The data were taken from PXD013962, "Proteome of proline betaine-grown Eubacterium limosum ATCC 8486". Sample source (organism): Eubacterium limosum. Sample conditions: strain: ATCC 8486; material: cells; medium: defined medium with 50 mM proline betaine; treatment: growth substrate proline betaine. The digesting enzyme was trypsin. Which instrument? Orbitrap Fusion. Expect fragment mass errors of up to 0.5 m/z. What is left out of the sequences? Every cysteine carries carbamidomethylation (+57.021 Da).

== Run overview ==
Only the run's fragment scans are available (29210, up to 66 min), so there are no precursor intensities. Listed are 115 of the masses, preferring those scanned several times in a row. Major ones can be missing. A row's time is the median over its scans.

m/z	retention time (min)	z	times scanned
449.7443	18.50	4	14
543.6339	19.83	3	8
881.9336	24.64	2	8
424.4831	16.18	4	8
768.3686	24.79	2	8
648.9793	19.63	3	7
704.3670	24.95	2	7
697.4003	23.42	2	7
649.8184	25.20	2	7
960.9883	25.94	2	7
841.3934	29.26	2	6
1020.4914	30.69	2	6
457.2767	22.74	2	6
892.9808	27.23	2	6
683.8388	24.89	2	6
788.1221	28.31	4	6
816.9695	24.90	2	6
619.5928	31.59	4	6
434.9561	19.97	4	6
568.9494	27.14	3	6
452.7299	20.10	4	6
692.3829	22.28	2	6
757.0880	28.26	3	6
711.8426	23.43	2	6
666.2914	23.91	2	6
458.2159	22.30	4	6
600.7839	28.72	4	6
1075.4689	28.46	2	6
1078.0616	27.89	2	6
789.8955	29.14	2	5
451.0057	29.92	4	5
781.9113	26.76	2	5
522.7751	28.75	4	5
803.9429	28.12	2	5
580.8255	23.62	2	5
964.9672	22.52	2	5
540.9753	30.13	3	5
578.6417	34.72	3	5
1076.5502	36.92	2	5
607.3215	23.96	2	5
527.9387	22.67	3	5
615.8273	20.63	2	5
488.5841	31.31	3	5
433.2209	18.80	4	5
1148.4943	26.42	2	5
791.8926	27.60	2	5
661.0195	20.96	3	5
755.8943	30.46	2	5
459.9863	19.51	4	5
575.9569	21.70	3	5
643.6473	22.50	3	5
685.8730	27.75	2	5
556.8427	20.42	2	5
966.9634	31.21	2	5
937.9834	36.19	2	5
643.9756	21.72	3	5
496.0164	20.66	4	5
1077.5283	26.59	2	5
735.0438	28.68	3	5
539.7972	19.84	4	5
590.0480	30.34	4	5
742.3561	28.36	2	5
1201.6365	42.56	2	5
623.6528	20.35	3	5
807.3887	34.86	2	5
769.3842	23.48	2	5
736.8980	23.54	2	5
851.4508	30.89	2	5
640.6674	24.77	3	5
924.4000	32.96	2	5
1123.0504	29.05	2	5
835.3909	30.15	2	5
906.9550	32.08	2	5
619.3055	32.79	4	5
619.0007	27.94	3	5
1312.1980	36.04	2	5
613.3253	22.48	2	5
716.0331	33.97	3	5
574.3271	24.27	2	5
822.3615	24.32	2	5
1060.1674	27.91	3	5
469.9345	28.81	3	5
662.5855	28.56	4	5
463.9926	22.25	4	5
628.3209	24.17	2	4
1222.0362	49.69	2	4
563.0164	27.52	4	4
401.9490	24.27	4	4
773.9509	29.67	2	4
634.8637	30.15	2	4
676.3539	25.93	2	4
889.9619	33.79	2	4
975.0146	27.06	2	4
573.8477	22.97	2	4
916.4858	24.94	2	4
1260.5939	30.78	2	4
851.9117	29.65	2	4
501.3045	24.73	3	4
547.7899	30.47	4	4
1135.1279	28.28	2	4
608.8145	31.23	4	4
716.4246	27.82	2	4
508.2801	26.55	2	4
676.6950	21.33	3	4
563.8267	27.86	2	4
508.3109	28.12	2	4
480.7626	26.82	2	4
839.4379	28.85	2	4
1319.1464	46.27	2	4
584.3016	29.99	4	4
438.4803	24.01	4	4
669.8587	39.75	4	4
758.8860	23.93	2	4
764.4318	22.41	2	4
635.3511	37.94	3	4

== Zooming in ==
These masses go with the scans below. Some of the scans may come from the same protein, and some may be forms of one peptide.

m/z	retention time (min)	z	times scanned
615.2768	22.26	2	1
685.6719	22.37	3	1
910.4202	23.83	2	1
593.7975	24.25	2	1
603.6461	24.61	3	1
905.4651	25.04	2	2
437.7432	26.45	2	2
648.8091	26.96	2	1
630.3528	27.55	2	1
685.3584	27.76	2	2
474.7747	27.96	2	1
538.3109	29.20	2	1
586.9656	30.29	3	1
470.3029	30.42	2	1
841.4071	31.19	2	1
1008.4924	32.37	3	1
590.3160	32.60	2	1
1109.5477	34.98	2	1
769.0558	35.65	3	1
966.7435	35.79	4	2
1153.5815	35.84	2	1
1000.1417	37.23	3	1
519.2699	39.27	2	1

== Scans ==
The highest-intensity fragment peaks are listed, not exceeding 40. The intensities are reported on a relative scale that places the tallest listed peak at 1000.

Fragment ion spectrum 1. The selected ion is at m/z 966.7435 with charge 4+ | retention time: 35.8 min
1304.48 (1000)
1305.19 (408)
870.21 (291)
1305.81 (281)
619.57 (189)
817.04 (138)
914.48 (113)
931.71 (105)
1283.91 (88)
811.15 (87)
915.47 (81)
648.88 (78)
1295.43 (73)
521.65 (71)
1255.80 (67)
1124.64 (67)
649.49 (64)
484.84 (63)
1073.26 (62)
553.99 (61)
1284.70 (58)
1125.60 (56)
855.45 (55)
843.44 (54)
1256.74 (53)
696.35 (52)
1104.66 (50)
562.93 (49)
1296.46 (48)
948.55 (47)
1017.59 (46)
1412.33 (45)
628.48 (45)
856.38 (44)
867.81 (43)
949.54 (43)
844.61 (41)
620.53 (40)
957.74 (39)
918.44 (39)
Marked peaks: 484.84 is b8^2; 521.65 is y9^2; 619.57 is y5; 620.53 is y5 M+1; 628.48 is b11^2; 811.15 is y15^2; 855.45 is b7; 867.81 is y16^2; 870.21 is y25^3; 1283.91 is b24^2; 1304.48 is y25^2
Likeliest peptide: HPYTWGLLSSLPSTDGGEETLNPIPGTPPDLIHPPR picked at isotope +2
Estimated probability: 0.85

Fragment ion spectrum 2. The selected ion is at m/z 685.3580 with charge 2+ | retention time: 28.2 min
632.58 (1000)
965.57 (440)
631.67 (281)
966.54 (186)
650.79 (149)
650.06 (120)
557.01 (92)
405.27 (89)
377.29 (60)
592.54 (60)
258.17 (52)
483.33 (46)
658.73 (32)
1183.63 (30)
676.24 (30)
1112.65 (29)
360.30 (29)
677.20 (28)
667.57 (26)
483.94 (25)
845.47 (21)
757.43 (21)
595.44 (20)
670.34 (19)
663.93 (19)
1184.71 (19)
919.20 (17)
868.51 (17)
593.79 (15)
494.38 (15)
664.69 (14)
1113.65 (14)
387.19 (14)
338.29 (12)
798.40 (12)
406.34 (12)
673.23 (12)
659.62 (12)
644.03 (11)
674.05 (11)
Marked peaks: 258.17 is b3; 377.29 is a4; 405.27 is b4; 406.34 is b4 M+1; 483.33 is y9^2; 557.01 is y10^2; 592.54 is y11^2; 757.43 is b8-H2O; 965.57 is y9; 966.54 is y9 M+1; 1112.65 is y10; 1113.65 is y10 M+1; 1183.63 is y11; 1184.71 is y11 M+1
Likeliest peptide: SVAFPSVSTGVYR
Estimated probability: 0.99

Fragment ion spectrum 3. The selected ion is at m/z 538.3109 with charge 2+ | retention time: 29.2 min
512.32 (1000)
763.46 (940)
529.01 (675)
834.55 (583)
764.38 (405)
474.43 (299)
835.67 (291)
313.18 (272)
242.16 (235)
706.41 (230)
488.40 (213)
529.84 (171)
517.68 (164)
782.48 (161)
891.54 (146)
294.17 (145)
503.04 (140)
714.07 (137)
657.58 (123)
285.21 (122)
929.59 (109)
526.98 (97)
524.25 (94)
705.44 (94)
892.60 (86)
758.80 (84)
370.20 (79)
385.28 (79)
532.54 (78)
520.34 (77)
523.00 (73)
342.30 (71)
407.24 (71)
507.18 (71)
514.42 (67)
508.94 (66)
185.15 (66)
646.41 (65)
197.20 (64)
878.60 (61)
Marked peaks: 242.16 is b3; 285.21 is a4; 294.17 is y2; 313.18 is b4; 342.30 is a5; 370.20 is b5; 407.24 is y3; 474.43 is y9^2; 503.04 is y10^2; 520.34 is y4; 529.01 is parent-H2O^2; 706.41 is y6; 763.46 is y7; 764.38 is y7 M+1; 782.48 is b9; 834.55 is y8; 835.67 is y8 M+1; 929.59 is b10 or y9-H2O
Likeliest peptide: AGIAGGEILFK
Estimated probability: 0.99

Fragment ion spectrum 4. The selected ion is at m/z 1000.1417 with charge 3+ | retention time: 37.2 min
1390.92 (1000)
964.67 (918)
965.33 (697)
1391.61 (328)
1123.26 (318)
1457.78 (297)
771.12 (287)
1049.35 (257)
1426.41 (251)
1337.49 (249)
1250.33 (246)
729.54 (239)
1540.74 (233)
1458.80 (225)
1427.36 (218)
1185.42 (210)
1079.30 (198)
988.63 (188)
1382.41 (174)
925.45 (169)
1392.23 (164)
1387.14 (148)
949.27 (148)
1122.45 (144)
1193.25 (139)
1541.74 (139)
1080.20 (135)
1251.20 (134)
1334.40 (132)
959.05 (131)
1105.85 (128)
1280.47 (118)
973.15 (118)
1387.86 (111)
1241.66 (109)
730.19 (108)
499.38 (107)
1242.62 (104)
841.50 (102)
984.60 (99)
Marked peaks: 499.38 is y5; 729.54 is y13^2; 771.12 is b13^2 or b6; 841.50 is y8; 949.27 is b16^2; 984.60 is b8; 988.63 is y9; 1079.30 is b18^2; 1193.25 is b20^2; 1250.33 is b21^2; 1280.47 is b11-H2O; 1334.40 is b23^2; 1390.92 is b24^2; 1426.41 is b25^2; 1457.78 is y13; 1458.80 is y13 M+1; 1540.74 is b13; 1541.74 is b13 M+1
Likeliest peptide: HFNCDPNVAWGEIPQMLFNNNPAIAK picked at isotope +1
Estimated probability: 0.95

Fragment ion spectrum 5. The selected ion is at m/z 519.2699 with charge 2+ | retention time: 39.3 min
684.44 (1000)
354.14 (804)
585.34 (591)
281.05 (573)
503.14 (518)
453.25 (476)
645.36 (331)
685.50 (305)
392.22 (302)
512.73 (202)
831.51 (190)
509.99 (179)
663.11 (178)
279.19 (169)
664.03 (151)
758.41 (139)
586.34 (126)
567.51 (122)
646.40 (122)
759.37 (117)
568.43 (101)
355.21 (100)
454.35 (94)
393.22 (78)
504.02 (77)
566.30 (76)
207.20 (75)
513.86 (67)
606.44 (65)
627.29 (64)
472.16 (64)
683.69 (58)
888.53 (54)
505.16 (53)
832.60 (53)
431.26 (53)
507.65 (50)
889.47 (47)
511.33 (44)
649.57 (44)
Marked peaks: 207.20 is y2; 354.14 is y3; 355.21 is y3 M+1; 453.25 is y4; 454.35 is y4 M+1; 472.16 is b4; 566.30 is y5; 585.34 is b5; 586.34 is b5 M+1; 684.44 is b6; 685.50 is b6 M+1; 831.51 is b7; 832.60 is b7 M+1; 888.53 is b8
Likeliest peptide: TLEQIVFGM
Estimated probability: 0.99

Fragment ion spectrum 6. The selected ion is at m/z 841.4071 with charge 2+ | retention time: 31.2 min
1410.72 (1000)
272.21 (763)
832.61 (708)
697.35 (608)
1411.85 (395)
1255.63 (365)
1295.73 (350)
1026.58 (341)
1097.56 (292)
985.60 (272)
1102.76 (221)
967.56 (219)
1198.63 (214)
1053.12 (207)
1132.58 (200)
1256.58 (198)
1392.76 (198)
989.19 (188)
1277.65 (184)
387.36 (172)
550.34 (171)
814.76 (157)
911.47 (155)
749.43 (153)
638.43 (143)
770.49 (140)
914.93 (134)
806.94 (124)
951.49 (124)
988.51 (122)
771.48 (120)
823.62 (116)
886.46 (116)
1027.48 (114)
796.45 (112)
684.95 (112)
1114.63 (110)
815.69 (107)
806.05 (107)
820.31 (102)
Marked peaks: 272.21 is y2; 387.36 is y3; 550.34 is y4; 638.43 is b7-H2O; 684.95 is y12^2; 697.35 is y5; 749.43 is y13^2; 771.48 is b8; 796.45 is y6; 832.61 is parent-H2O^2; 886.46 is b9; 911.47 is y7; 967.56 is b10-H2O; 985.60 is b10; 1026.58 is y8; 1027.48 is y8 M+1; 1097.56 is y9; 1114.63 is b11-H2O; 1132.58 is b11; 1198.63 is y10; 1255.63 is y11; 1256.58 is y11 M+1; 1277.65 is b12-H2O; 1295.73 is b12; 1392.76 is b13-H2O; 1410.72 is b13; 1411.85 is b13 M+1
Likeliest peptide: LAELGTADDVFYDPR
Estimated probability: 0.99

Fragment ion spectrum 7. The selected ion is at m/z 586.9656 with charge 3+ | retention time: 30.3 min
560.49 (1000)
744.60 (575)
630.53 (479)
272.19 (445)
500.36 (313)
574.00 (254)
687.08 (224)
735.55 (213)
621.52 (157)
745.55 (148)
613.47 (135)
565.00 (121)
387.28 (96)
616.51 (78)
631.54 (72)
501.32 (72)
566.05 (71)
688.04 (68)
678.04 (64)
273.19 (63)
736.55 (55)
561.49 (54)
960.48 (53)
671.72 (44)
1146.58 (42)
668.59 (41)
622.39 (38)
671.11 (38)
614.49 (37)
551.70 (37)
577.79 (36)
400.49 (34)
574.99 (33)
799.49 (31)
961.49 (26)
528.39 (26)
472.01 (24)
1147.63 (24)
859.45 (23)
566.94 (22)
Marked peaks: 272.19 is y2; 387.28 is y3; 400.49 is y6^2; 500.36 is y4; 501.32 is y4 M+1; 565.00 is b10-H2O^2; 574.00 is b10^2; 613.47 is y5; 614.49 is y5 M+1; 621.52 is b11-H2O^2; 630.53 is b11^2; 678.04 is b12-H2O^2; 687.08 is b12^2; 735.55 is b13-H2O^2; 744.60 is b13^2; 799.49 is y6; 859.45 is b8; 960.48 is b9; 961.49 is b9 M+1; 1146.58 is b10; 1147.63 is b10 M+1
Likeliest peptide: ISDTHYAATWLLDPR
Estimated probability: 0.99

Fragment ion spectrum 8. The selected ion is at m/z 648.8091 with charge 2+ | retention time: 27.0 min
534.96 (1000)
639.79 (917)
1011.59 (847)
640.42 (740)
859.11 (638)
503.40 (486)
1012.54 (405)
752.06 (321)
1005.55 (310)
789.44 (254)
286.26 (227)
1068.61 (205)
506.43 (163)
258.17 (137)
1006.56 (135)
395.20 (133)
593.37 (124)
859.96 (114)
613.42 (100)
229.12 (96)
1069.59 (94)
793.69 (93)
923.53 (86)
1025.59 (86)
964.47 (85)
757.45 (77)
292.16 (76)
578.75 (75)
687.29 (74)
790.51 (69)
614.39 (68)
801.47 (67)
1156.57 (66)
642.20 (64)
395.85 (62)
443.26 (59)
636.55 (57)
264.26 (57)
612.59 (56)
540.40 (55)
Marked peaks: 264.26 is a2; 292.16 is b2; 503.40 is y9^2; 593.37 is y5; 639.79 is parent-H2O^2; 687.29 is b6-NH3; 793.69 is y7; 964.47 is b8; 1005.55 is y9; 1006.56 is y9 M+1
Likeliest peptide: QYPDAEFIDAK
Estimated probability: 0.90

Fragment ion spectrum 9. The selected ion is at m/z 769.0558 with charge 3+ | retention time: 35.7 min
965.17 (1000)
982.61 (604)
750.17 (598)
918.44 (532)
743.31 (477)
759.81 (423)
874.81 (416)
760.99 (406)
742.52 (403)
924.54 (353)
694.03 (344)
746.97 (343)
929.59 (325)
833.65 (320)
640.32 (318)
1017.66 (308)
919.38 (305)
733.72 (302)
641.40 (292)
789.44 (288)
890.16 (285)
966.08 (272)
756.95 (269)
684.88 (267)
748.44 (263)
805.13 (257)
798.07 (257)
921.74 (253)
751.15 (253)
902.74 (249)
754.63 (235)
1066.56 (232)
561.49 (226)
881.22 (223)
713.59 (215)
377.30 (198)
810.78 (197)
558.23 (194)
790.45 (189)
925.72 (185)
Marked peaks: 377.30 is y3; 561.49 is y5; 640.32 is b7; 789.44 is y7; 790.45 is y7 M+1; 798.07 is y14^2; 833.65 is y15^2; 890.16 is y16^2; 918.44 is y8; 919.38 is y8 M+1; 929.59 is b18^2; 965.17 is b19^2; 1017.66 is y9
Likeliest peptide: AALEAAIANNADYVEIDIAETK
Estimated probability: 0.90

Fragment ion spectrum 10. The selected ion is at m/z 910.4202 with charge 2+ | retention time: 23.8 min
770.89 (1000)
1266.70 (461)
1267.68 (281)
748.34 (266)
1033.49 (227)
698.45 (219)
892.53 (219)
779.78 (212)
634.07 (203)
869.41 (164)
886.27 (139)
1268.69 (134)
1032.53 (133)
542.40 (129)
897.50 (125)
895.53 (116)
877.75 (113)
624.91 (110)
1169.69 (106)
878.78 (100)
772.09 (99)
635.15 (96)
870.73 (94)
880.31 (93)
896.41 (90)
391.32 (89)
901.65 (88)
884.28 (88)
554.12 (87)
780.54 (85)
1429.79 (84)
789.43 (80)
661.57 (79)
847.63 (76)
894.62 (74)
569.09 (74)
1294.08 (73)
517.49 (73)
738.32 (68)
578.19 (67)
Marked peaks: 391.32 is b3; 624.91 is y11-H2O^2; 634.07 is y11^2; 661.57 is y6; 748.34 is y7; 779.78 is y13^2; 895.53 is y8; 897.50 is a7; 901.65 is parent-H2O^2; 1032.53 is y9; 1169.69 is y10; 1266.70 is y11; 1267.68 is y11 M+1; 1429.79 is y12
Likeliest peptide: FDQYPHHFSGGMLQR
Estimated probability: 0.99

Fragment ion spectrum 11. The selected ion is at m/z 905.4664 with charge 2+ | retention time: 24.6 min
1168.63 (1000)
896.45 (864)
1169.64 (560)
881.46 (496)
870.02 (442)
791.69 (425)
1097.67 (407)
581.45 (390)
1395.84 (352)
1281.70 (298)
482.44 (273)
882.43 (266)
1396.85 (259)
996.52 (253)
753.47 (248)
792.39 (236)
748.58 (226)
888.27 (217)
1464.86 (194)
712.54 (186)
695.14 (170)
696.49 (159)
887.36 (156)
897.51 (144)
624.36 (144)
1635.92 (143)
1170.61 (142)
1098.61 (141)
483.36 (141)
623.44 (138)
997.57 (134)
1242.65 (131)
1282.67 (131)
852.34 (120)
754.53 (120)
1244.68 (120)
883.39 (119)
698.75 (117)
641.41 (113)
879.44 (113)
Marked peaks: 482.44 is y4; 581.45 is y5; 623.44 is b6-H2O; 624.36 is b6-NH3; 641.41 is b6; 696.49 is y6; 698.75 is y13^2; 712.54 is b7; 753.47 is y7; 754.53 is y7 M+1; 791.69 is y15^2; 881.46 is y8; 882.43 is y8 M+1; 896.45 is parent-H2O^2; 996.52 is y9; 997.57 is y9 M+1; 1097.67 is y10; 1098.61 is y10 M+1; 1168.63 is y11; 1169.64 is y11 M+1; 1281.70 is y12; 1282.67 is y12 M+1; 1395.84 is y13; 1396.85 is y13 M+1; 1464.86 is b14
Likeliest peptide: NLSVNIATDQGDVHAVR picked at isotope +1
Estimated probability: 0.99

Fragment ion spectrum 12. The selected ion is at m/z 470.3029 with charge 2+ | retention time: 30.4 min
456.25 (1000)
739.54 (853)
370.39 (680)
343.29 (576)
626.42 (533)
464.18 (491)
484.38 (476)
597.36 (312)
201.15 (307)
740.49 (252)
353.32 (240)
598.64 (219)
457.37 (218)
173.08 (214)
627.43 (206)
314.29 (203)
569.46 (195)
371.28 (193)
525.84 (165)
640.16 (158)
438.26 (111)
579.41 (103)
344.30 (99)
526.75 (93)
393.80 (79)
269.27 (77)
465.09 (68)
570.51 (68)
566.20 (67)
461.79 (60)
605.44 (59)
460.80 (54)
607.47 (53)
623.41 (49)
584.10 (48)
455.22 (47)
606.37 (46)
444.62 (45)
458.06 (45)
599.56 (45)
Marked peaks: 173.08 is a2; 201.15 is b2; 314.29 is b3; 343.29 is y3; 353.32 is b4-H2O; 370.39 is y7^2; 371.28 is b4; 456.25 is y4; 457.37 is y4 M+1; 484.38 is b5; 569.46 is y5; 570.51 is y5 M+1; 579.41 is b6-H2O; 597.36 is b6; 626.42 is y6; 627.43 is y6 M+1; 739.54 is y7; 740.49 is y7 M+1
Likeliest peptide: SILGILPAR
Estimated probability: 0.99

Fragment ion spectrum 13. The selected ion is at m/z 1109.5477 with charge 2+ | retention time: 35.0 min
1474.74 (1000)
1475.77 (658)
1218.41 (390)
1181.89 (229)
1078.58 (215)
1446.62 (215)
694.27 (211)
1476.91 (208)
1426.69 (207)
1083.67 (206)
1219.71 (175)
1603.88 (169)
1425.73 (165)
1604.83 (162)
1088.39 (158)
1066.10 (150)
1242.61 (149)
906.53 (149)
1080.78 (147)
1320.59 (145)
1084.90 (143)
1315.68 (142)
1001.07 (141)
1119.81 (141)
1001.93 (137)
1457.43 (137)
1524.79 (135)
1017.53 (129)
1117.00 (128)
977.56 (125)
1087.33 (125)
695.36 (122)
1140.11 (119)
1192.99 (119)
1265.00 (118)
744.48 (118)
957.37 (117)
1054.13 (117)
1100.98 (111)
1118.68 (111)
Marked peaks: 694.27 is y7; 695.36 is y7 M+1; 744.48 is b7; 906.53 is y9; 977.56 is y10; 1320.59 is y13; 1425.73 is b14; 1474.74 is y15; 1475.77 is y15 M+1; 1524.79 is b15; 1603.88 is y16; 1604.83 is y16 M+1
Likeliest peptide: DVSLSLEPGETLAIVGESGCGK
Estimated probability: 0.90

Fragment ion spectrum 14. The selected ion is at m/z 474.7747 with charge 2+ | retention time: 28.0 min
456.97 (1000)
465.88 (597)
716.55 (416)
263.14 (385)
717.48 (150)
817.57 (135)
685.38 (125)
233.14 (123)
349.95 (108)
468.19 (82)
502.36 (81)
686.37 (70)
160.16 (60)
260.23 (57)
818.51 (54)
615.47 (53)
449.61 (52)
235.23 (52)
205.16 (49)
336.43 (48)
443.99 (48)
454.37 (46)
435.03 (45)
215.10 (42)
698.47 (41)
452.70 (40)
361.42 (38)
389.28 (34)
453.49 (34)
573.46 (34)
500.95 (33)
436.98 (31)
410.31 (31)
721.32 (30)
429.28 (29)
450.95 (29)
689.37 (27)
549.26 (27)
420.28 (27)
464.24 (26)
Marked peaks: 205.16 is a2; 215.10 is b2-H2O; 233.14 is b2; 260.23 is y2; 349.95 is y6-H2O^2; 389.28 is y3; 429.28 is b4-H2O; 465.88 is parent-H2O^2; 502.36 is y4; 615.47 is y5; 689.37 is b6; 698.47 is y6-H2O; 716.55 is y6; 717.48 is y6 M+1; 817.57 is y7; 818.51 is y7 M+1
Likeliest peptide: MTTLLEIK
Estimated probability: 0.99

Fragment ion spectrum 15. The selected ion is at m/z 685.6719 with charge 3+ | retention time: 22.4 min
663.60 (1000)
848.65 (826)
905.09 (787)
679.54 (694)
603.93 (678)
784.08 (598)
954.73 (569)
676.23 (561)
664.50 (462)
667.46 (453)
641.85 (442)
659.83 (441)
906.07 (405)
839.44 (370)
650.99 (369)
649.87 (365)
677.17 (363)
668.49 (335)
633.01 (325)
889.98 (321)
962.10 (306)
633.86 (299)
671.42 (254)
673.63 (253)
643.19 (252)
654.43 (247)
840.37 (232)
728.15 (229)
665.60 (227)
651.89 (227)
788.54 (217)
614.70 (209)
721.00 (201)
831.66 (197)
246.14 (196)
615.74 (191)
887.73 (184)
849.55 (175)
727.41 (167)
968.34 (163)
Marked peaks: 246.14 is b2; 603.93 is y15^3; 614.70 is y10^2; 641.85 is y16^3; 654.43 is y11-H2O^2; 663.60 is y11^2; 679.54 is parent-H2O^3; 727.41 is y12^2; 784.08 is y13^2; 788.54 is y6; 831.66 is b14-H2O^2; 848.65 is y14^2; 889.98 is b15^2; 905.09 is y15^2; 954.73 is b16^2; 962.10 is y16^2
Likeliest peptide: MNIELKPTSHDHEFVEK picked at isotope +1
Estimated probability: 0.99

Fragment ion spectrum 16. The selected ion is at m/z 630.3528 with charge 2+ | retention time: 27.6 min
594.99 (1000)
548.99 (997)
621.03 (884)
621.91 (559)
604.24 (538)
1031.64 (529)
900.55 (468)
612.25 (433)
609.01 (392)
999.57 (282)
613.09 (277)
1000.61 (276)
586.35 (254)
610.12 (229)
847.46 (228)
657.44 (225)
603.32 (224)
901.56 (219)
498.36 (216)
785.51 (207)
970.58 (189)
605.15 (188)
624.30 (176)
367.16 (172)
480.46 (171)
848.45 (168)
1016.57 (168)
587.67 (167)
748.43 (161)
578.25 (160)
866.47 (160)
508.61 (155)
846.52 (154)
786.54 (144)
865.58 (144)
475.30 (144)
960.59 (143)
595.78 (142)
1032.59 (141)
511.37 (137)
Marked peaks: 475.30 is b4; 498.36 is y5-NH3; 548.99 is y11^2; 586.35 is y6 or b5-NH3; 603.32 is b5; 621.03 is parent-H2O^2; 657.44 is y7; 785.51 is y8; 900.55 is y9; 901.56 is y9 M+1; 999.57 is y10
Likeliest peptide: YPVDQAAAIALK
Estimated probability: 0.99

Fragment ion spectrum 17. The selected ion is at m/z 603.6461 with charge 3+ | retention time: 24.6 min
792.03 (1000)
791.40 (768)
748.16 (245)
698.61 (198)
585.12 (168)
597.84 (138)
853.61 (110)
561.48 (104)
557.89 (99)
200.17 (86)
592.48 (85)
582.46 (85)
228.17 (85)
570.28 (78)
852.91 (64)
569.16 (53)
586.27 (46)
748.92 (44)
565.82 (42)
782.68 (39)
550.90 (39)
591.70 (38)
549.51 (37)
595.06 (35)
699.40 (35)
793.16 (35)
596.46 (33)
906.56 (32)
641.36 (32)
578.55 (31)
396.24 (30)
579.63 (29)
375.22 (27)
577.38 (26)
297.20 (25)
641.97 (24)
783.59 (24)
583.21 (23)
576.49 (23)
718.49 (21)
Marked peaks: 200.17 is a2; 228.17 is b2; 297.20 is b3-H2O; 396.24 is b4-H2O; 549.51 is y10^2; 585.12 is y11^2; 597.84 is parent-H2O^3; 698.61 is y13^2; 748.16 is y14^2; 791.40 is y15^2
Likeliest peptide: NLSVNIATDQGDVHAVR
Estimated probability: 0.90

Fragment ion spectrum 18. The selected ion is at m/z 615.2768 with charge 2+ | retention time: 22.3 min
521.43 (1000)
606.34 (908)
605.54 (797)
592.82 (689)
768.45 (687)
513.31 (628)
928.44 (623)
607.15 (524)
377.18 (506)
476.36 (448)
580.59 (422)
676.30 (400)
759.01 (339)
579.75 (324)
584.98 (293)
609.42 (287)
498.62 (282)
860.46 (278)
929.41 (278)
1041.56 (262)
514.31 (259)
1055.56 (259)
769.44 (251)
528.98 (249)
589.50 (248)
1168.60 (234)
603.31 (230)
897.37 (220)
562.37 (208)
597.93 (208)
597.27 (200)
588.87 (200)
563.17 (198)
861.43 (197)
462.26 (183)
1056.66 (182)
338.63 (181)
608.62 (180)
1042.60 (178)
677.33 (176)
Marked peaks: 377.18 is y3; 462.26 is b4; 476.36 is y4; 521.43 is y8^2; 605.54 is y5; 606.34 is parent-H2O^2; 768.45 is y6; 769.44 is y6 M+1; 928.44 is y7; 929.41 is y7 M+1; 1041.56 is y8; 1042.60 is y8 M+1; 1055.56 is b9; 1056.66 is b9 M+1
Likeliest peptide: TSLCYEVSDR
Estimated probability: 0.99

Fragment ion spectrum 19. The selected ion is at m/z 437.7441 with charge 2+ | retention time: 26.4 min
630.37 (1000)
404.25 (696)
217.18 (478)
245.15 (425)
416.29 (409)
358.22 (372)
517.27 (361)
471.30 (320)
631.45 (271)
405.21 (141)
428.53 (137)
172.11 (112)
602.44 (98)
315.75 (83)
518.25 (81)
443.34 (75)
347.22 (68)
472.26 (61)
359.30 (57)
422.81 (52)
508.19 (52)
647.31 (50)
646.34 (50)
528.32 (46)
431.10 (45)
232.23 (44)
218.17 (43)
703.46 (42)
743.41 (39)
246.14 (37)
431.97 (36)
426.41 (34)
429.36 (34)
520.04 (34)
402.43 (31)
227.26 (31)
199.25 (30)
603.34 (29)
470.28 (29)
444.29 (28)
Marked peaks: 217.18 is a2; 227.26 is b2-H2O; 232.23 is y2; 245.15 is b2; 315.75 is y6^2; 347.22 is y3; 358.22 is b3; 359.30 is b3 M+1; 404.25 is y4; 405.21 is y4 M+1; 428.53 is parent-H2O^2; 443.34 is a4; 471.30 is b4; 472.26 is b4 M+1; 517.27 is y5; 518.25 is y5 M+1; 528.32 is b5; 630.37 is y6; 631.45 is y6 M+1; 743.41 is y7
Likeliest peptide: MILIGN[Deamidated]GR
Estimated probability: 0.98

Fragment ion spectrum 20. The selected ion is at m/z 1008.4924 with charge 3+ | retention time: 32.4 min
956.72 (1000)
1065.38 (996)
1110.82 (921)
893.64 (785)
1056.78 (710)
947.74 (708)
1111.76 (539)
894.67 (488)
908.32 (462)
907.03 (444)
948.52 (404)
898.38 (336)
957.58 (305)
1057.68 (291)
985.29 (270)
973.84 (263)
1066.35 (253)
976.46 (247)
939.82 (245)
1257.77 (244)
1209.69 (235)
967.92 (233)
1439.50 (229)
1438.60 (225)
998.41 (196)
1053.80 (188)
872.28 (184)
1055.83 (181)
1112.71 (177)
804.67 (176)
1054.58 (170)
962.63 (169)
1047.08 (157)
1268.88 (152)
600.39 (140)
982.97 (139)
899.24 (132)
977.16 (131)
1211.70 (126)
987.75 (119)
Marked peaks: 600.39 is y5; 893.64 is y8; 894.67 is y8 M+1; 898.38 is b8; 899.24 is b8 M+1; 907.03 is b17^2; 956.72 is b18^2; 985.29 is b19^2; 1053.80 is y9 or y20-H2O^2; 1065.38 is b20^2; 1110.82 is y10; 1111.76 is y10 M+1; 1209.69 is y11; 1211.70 is b23^2; 1438.60 is b27^2; 1439.50 is b13
Likeliest peptide: DTNTMVVHNPESNMGNAVGCPPVLQLVK picked at isotope +2
Estimated probability: 0.55
Other possibilities: DTNTMVVHNPESN[Deamidated]MGNAVGCPPVLQLVK picked at isotope +1 (0.15); DTNTMVVHNPESNMGN[Deamidated]AVGCPPVLQLVK picked at isotope +1 (0.15)
A deamidated peptide is hard to tell from a heavier isotope of the unmodified one.

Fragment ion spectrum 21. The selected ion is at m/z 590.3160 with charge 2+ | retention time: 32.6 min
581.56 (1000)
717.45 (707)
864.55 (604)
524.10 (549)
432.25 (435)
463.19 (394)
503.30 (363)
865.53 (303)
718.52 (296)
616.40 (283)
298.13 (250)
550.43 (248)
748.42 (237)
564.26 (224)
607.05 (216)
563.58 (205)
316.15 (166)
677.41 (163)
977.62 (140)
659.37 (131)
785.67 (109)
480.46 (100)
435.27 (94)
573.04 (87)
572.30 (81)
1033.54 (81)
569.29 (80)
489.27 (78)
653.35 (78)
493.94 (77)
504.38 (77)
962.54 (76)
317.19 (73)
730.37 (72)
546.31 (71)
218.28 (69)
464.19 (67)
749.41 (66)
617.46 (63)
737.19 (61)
Marked peaks: 218.28 is y2; 298.13 is b3-H2O; 316.15 is b3; 432.25 is y4; 435.27 is a4; 463.19 is b4; 464.19 is b4 M+1; 480.46 is y9-H2O^2; 489.27 is y9^2; 503.30 is y5; 504.38 is y5 M+1; 546.31 is b5-H2O; 564.26 is b5; 581.56 is parent-H2O^2; 616.40 is y6; 617.46 is y6 M+1; 659.37 is b6-H2O; 677.41 is b6; 717.45 is y7; 718.52 is y7 M+1; 730.37 is b7-H2O; 748.42 is b7; 749.41 is b7 M+1; 864.55 is y8; 865.53 is y8 M+1; 962.54 is b9; 977.62 is y9; 1033.54 is b10
Likeliest peptide: DSLFTIADVAK
Estimated probability: 0.99

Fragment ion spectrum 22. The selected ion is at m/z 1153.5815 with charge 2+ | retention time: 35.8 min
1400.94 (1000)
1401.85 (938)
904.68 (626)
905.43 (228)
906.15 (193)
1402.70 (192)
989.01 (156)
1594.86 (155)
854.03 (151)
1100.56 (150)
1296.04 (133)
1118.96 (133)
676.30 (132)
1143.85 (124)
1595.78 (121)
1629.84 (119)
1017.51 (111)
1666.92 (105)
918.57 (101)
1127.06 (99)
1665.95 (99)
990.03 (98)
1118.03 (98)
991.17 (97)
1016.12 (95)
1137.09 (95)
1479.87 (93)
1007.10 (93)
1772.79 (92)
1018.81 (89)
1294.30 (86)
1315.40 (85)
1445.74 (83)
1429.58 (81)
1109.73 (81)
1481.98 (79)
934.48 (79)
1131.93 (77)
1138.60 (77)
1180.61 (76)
Marked peaks: 676.30 is y6; 918.57 is y8; 1017.51 is y9; 1118.03 is y21^2; 1180.61 is y10; 1594.86 is y14; 1595.78 is y14 M+1; 1629.84 is b16; 1665.95 is y15; 1666.92 is y15 M+1
Likeliest peptide: AALEAAIANNADYVEIDIAETK picked at isotope +1
Estimated probability: 0.90

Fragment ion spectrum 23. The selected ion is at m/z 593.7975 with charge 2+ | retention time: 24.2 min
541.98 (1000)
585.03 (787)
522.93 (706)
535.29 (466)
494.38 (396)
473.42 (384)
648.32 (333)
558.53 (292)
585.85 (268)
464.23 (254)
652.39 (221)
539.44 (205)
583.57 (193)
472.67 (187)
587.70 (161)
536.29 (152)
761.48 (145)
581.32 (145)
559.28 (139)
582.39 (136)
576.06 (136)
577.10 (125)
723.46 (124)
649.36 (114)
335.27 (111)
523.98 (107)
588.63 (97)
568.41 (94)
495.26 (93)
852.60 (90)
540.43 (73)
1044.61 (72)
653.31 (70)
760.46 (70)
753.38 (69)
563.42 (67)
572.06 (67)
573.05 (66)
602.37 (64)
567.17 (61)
Marked peaks: 335.27 is y2; 464.23 is y3; 494.38 is y8^2; 522.93 is y9^2; 535.29 is y4; 536.29 is y4 M+1; 539.44 is b6; 540.43 is b6 M+1; 558.53 is y10^2; 585.03 is parent-H2O^2; 648.32 is y5; 649.36 is y5 M+1; 652.39 is b7; 653.31 is b7 M+1; 723.46 is b8; 761.48 is y6; 852.60 is b9; 1044.61 is y9
Likeliest peptide: AAGPELLAECR
Estimated probability: 0.99

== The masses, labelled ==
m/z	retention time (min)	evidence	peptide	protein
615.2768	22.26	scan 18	TSLCYEVSDR	ssnA
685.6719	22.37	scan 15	MNIELKPTSHDHEFVEK picked at isotope +1	GP-PDE domain-containing protein (A0AAC9QSY7)
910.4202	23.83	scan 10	FDQYPHHFSGGMLQR	ABC transporter ATP-binding protein (A0AAC9W220)
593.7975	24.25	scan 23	AAGPELLAECR	RNase III inhibitor (A0AAC9QUL2)
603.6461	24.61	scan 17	NLSVNIATDQGDVHAVR	ABC transporter ATP-binding protein (A0AAC9W220)
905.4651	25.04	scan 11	NLSVNIATDQGDVHAVR picked at isotope +1	ABC transporter ATP-binding protein (A0AAC9W220)
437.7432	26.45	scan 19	MILIGN[Deamidated]GR	ssnA
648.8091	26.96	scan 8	QYPDAEFIDAK	ssnA
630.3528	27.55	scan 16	YPVDQAAAIALK	RNase III inhibitor (A0AAC9QUL2)
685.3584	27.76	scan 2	SVAFPSVSTGVYR	RNase III inhibitor (A0AAC9QUL2)
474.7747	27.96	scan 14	MTTLLEIK	ABC transporter ATP-binding protein (A0AAC9W220)
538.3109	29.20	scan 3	AGIAGGEILFK	ABC transporter ATP-binding protein (A0AAC9W220)
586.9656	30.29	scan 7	ISDTHYAATWLLDPR	ABC transporter ATP-binding protein (A0AAC9W220)
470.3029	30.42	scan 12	SILGILPAR	ABC transporter ATP-binding protein (A0AAC9W220)
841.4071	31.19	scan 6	LAELGTADDVFYDPR	ABC transporter ATP-binding protein (A0AAC9W220)
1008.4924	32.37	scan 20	DTNTMVVHNPESNMGNAVGCPPVLQLVK picked at isotope +2 (uncertain)	ssnA
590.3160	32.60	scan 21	DSLFTIADVAK	ssnA
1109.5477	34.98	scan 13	DVSLSLEPGETLAIVGESGCGK	ABC transporter ATP-binding protein (A0AAC9W220)
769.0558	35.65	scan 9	AALEAAIANNADYVEIDIAETK	GP-PDE domain-containing protein (A0AAC9QSY7)
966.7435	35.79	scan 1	HPYTWGLLSSLPSTDGGEETLNPIPGTPPDLIHPPR picked at isotope +2	ABC transporter ATP-binding protein (A0AAC9W220)
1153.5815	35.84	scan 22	AALEAAIANNADYVEIDIAETK picked at isotope +1	GP-PDE domain-containing protein (A0AAC9QSY7)
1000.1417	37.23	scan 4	HFNCDPNVAWGEIPQMLFNNNPAIAK picked at isotope +1	ssnA
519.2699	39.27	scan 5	TLEQIVFGM	GP-PDE domain-containing protein (A0AAC9QSY7)

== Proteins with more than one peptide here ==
- Scans 1, 3, 6, 7, 10, 11, 12, 13, 14 and 17: 9 peptides of ABC transporter ATP-binding protein (B2M23_02595, A0AAC9W220). These scans cover residues 1-47, 53-72, 148-162, 233-283 and 308-322 of its 344 residues.
- Scans 2, 16 and 23: 3 peptides of RNase III inhibitor (B2M23_10680, A0AAC9QUL2). These scans cover residues 41-51 and 111-135 of its 172 residues.
- Scans 4, 8, 18, 19, 20 and 21: 6 peptides of Aminohydrolase SsnA (ssnA, A0ABT5UMT8). These scans cover residues 1-8, 43-53, 137-147, 153-162, 274-301 and 330-355 of its 444 residues.
- Scans 5, 9, 15 and 22: 3 peptides of GP-PDE domain-containing protein (B2M23_05760, A0AAC9QSY7). These scans cover residues 387-408, 472-488 and 613-621 of its 621 residues.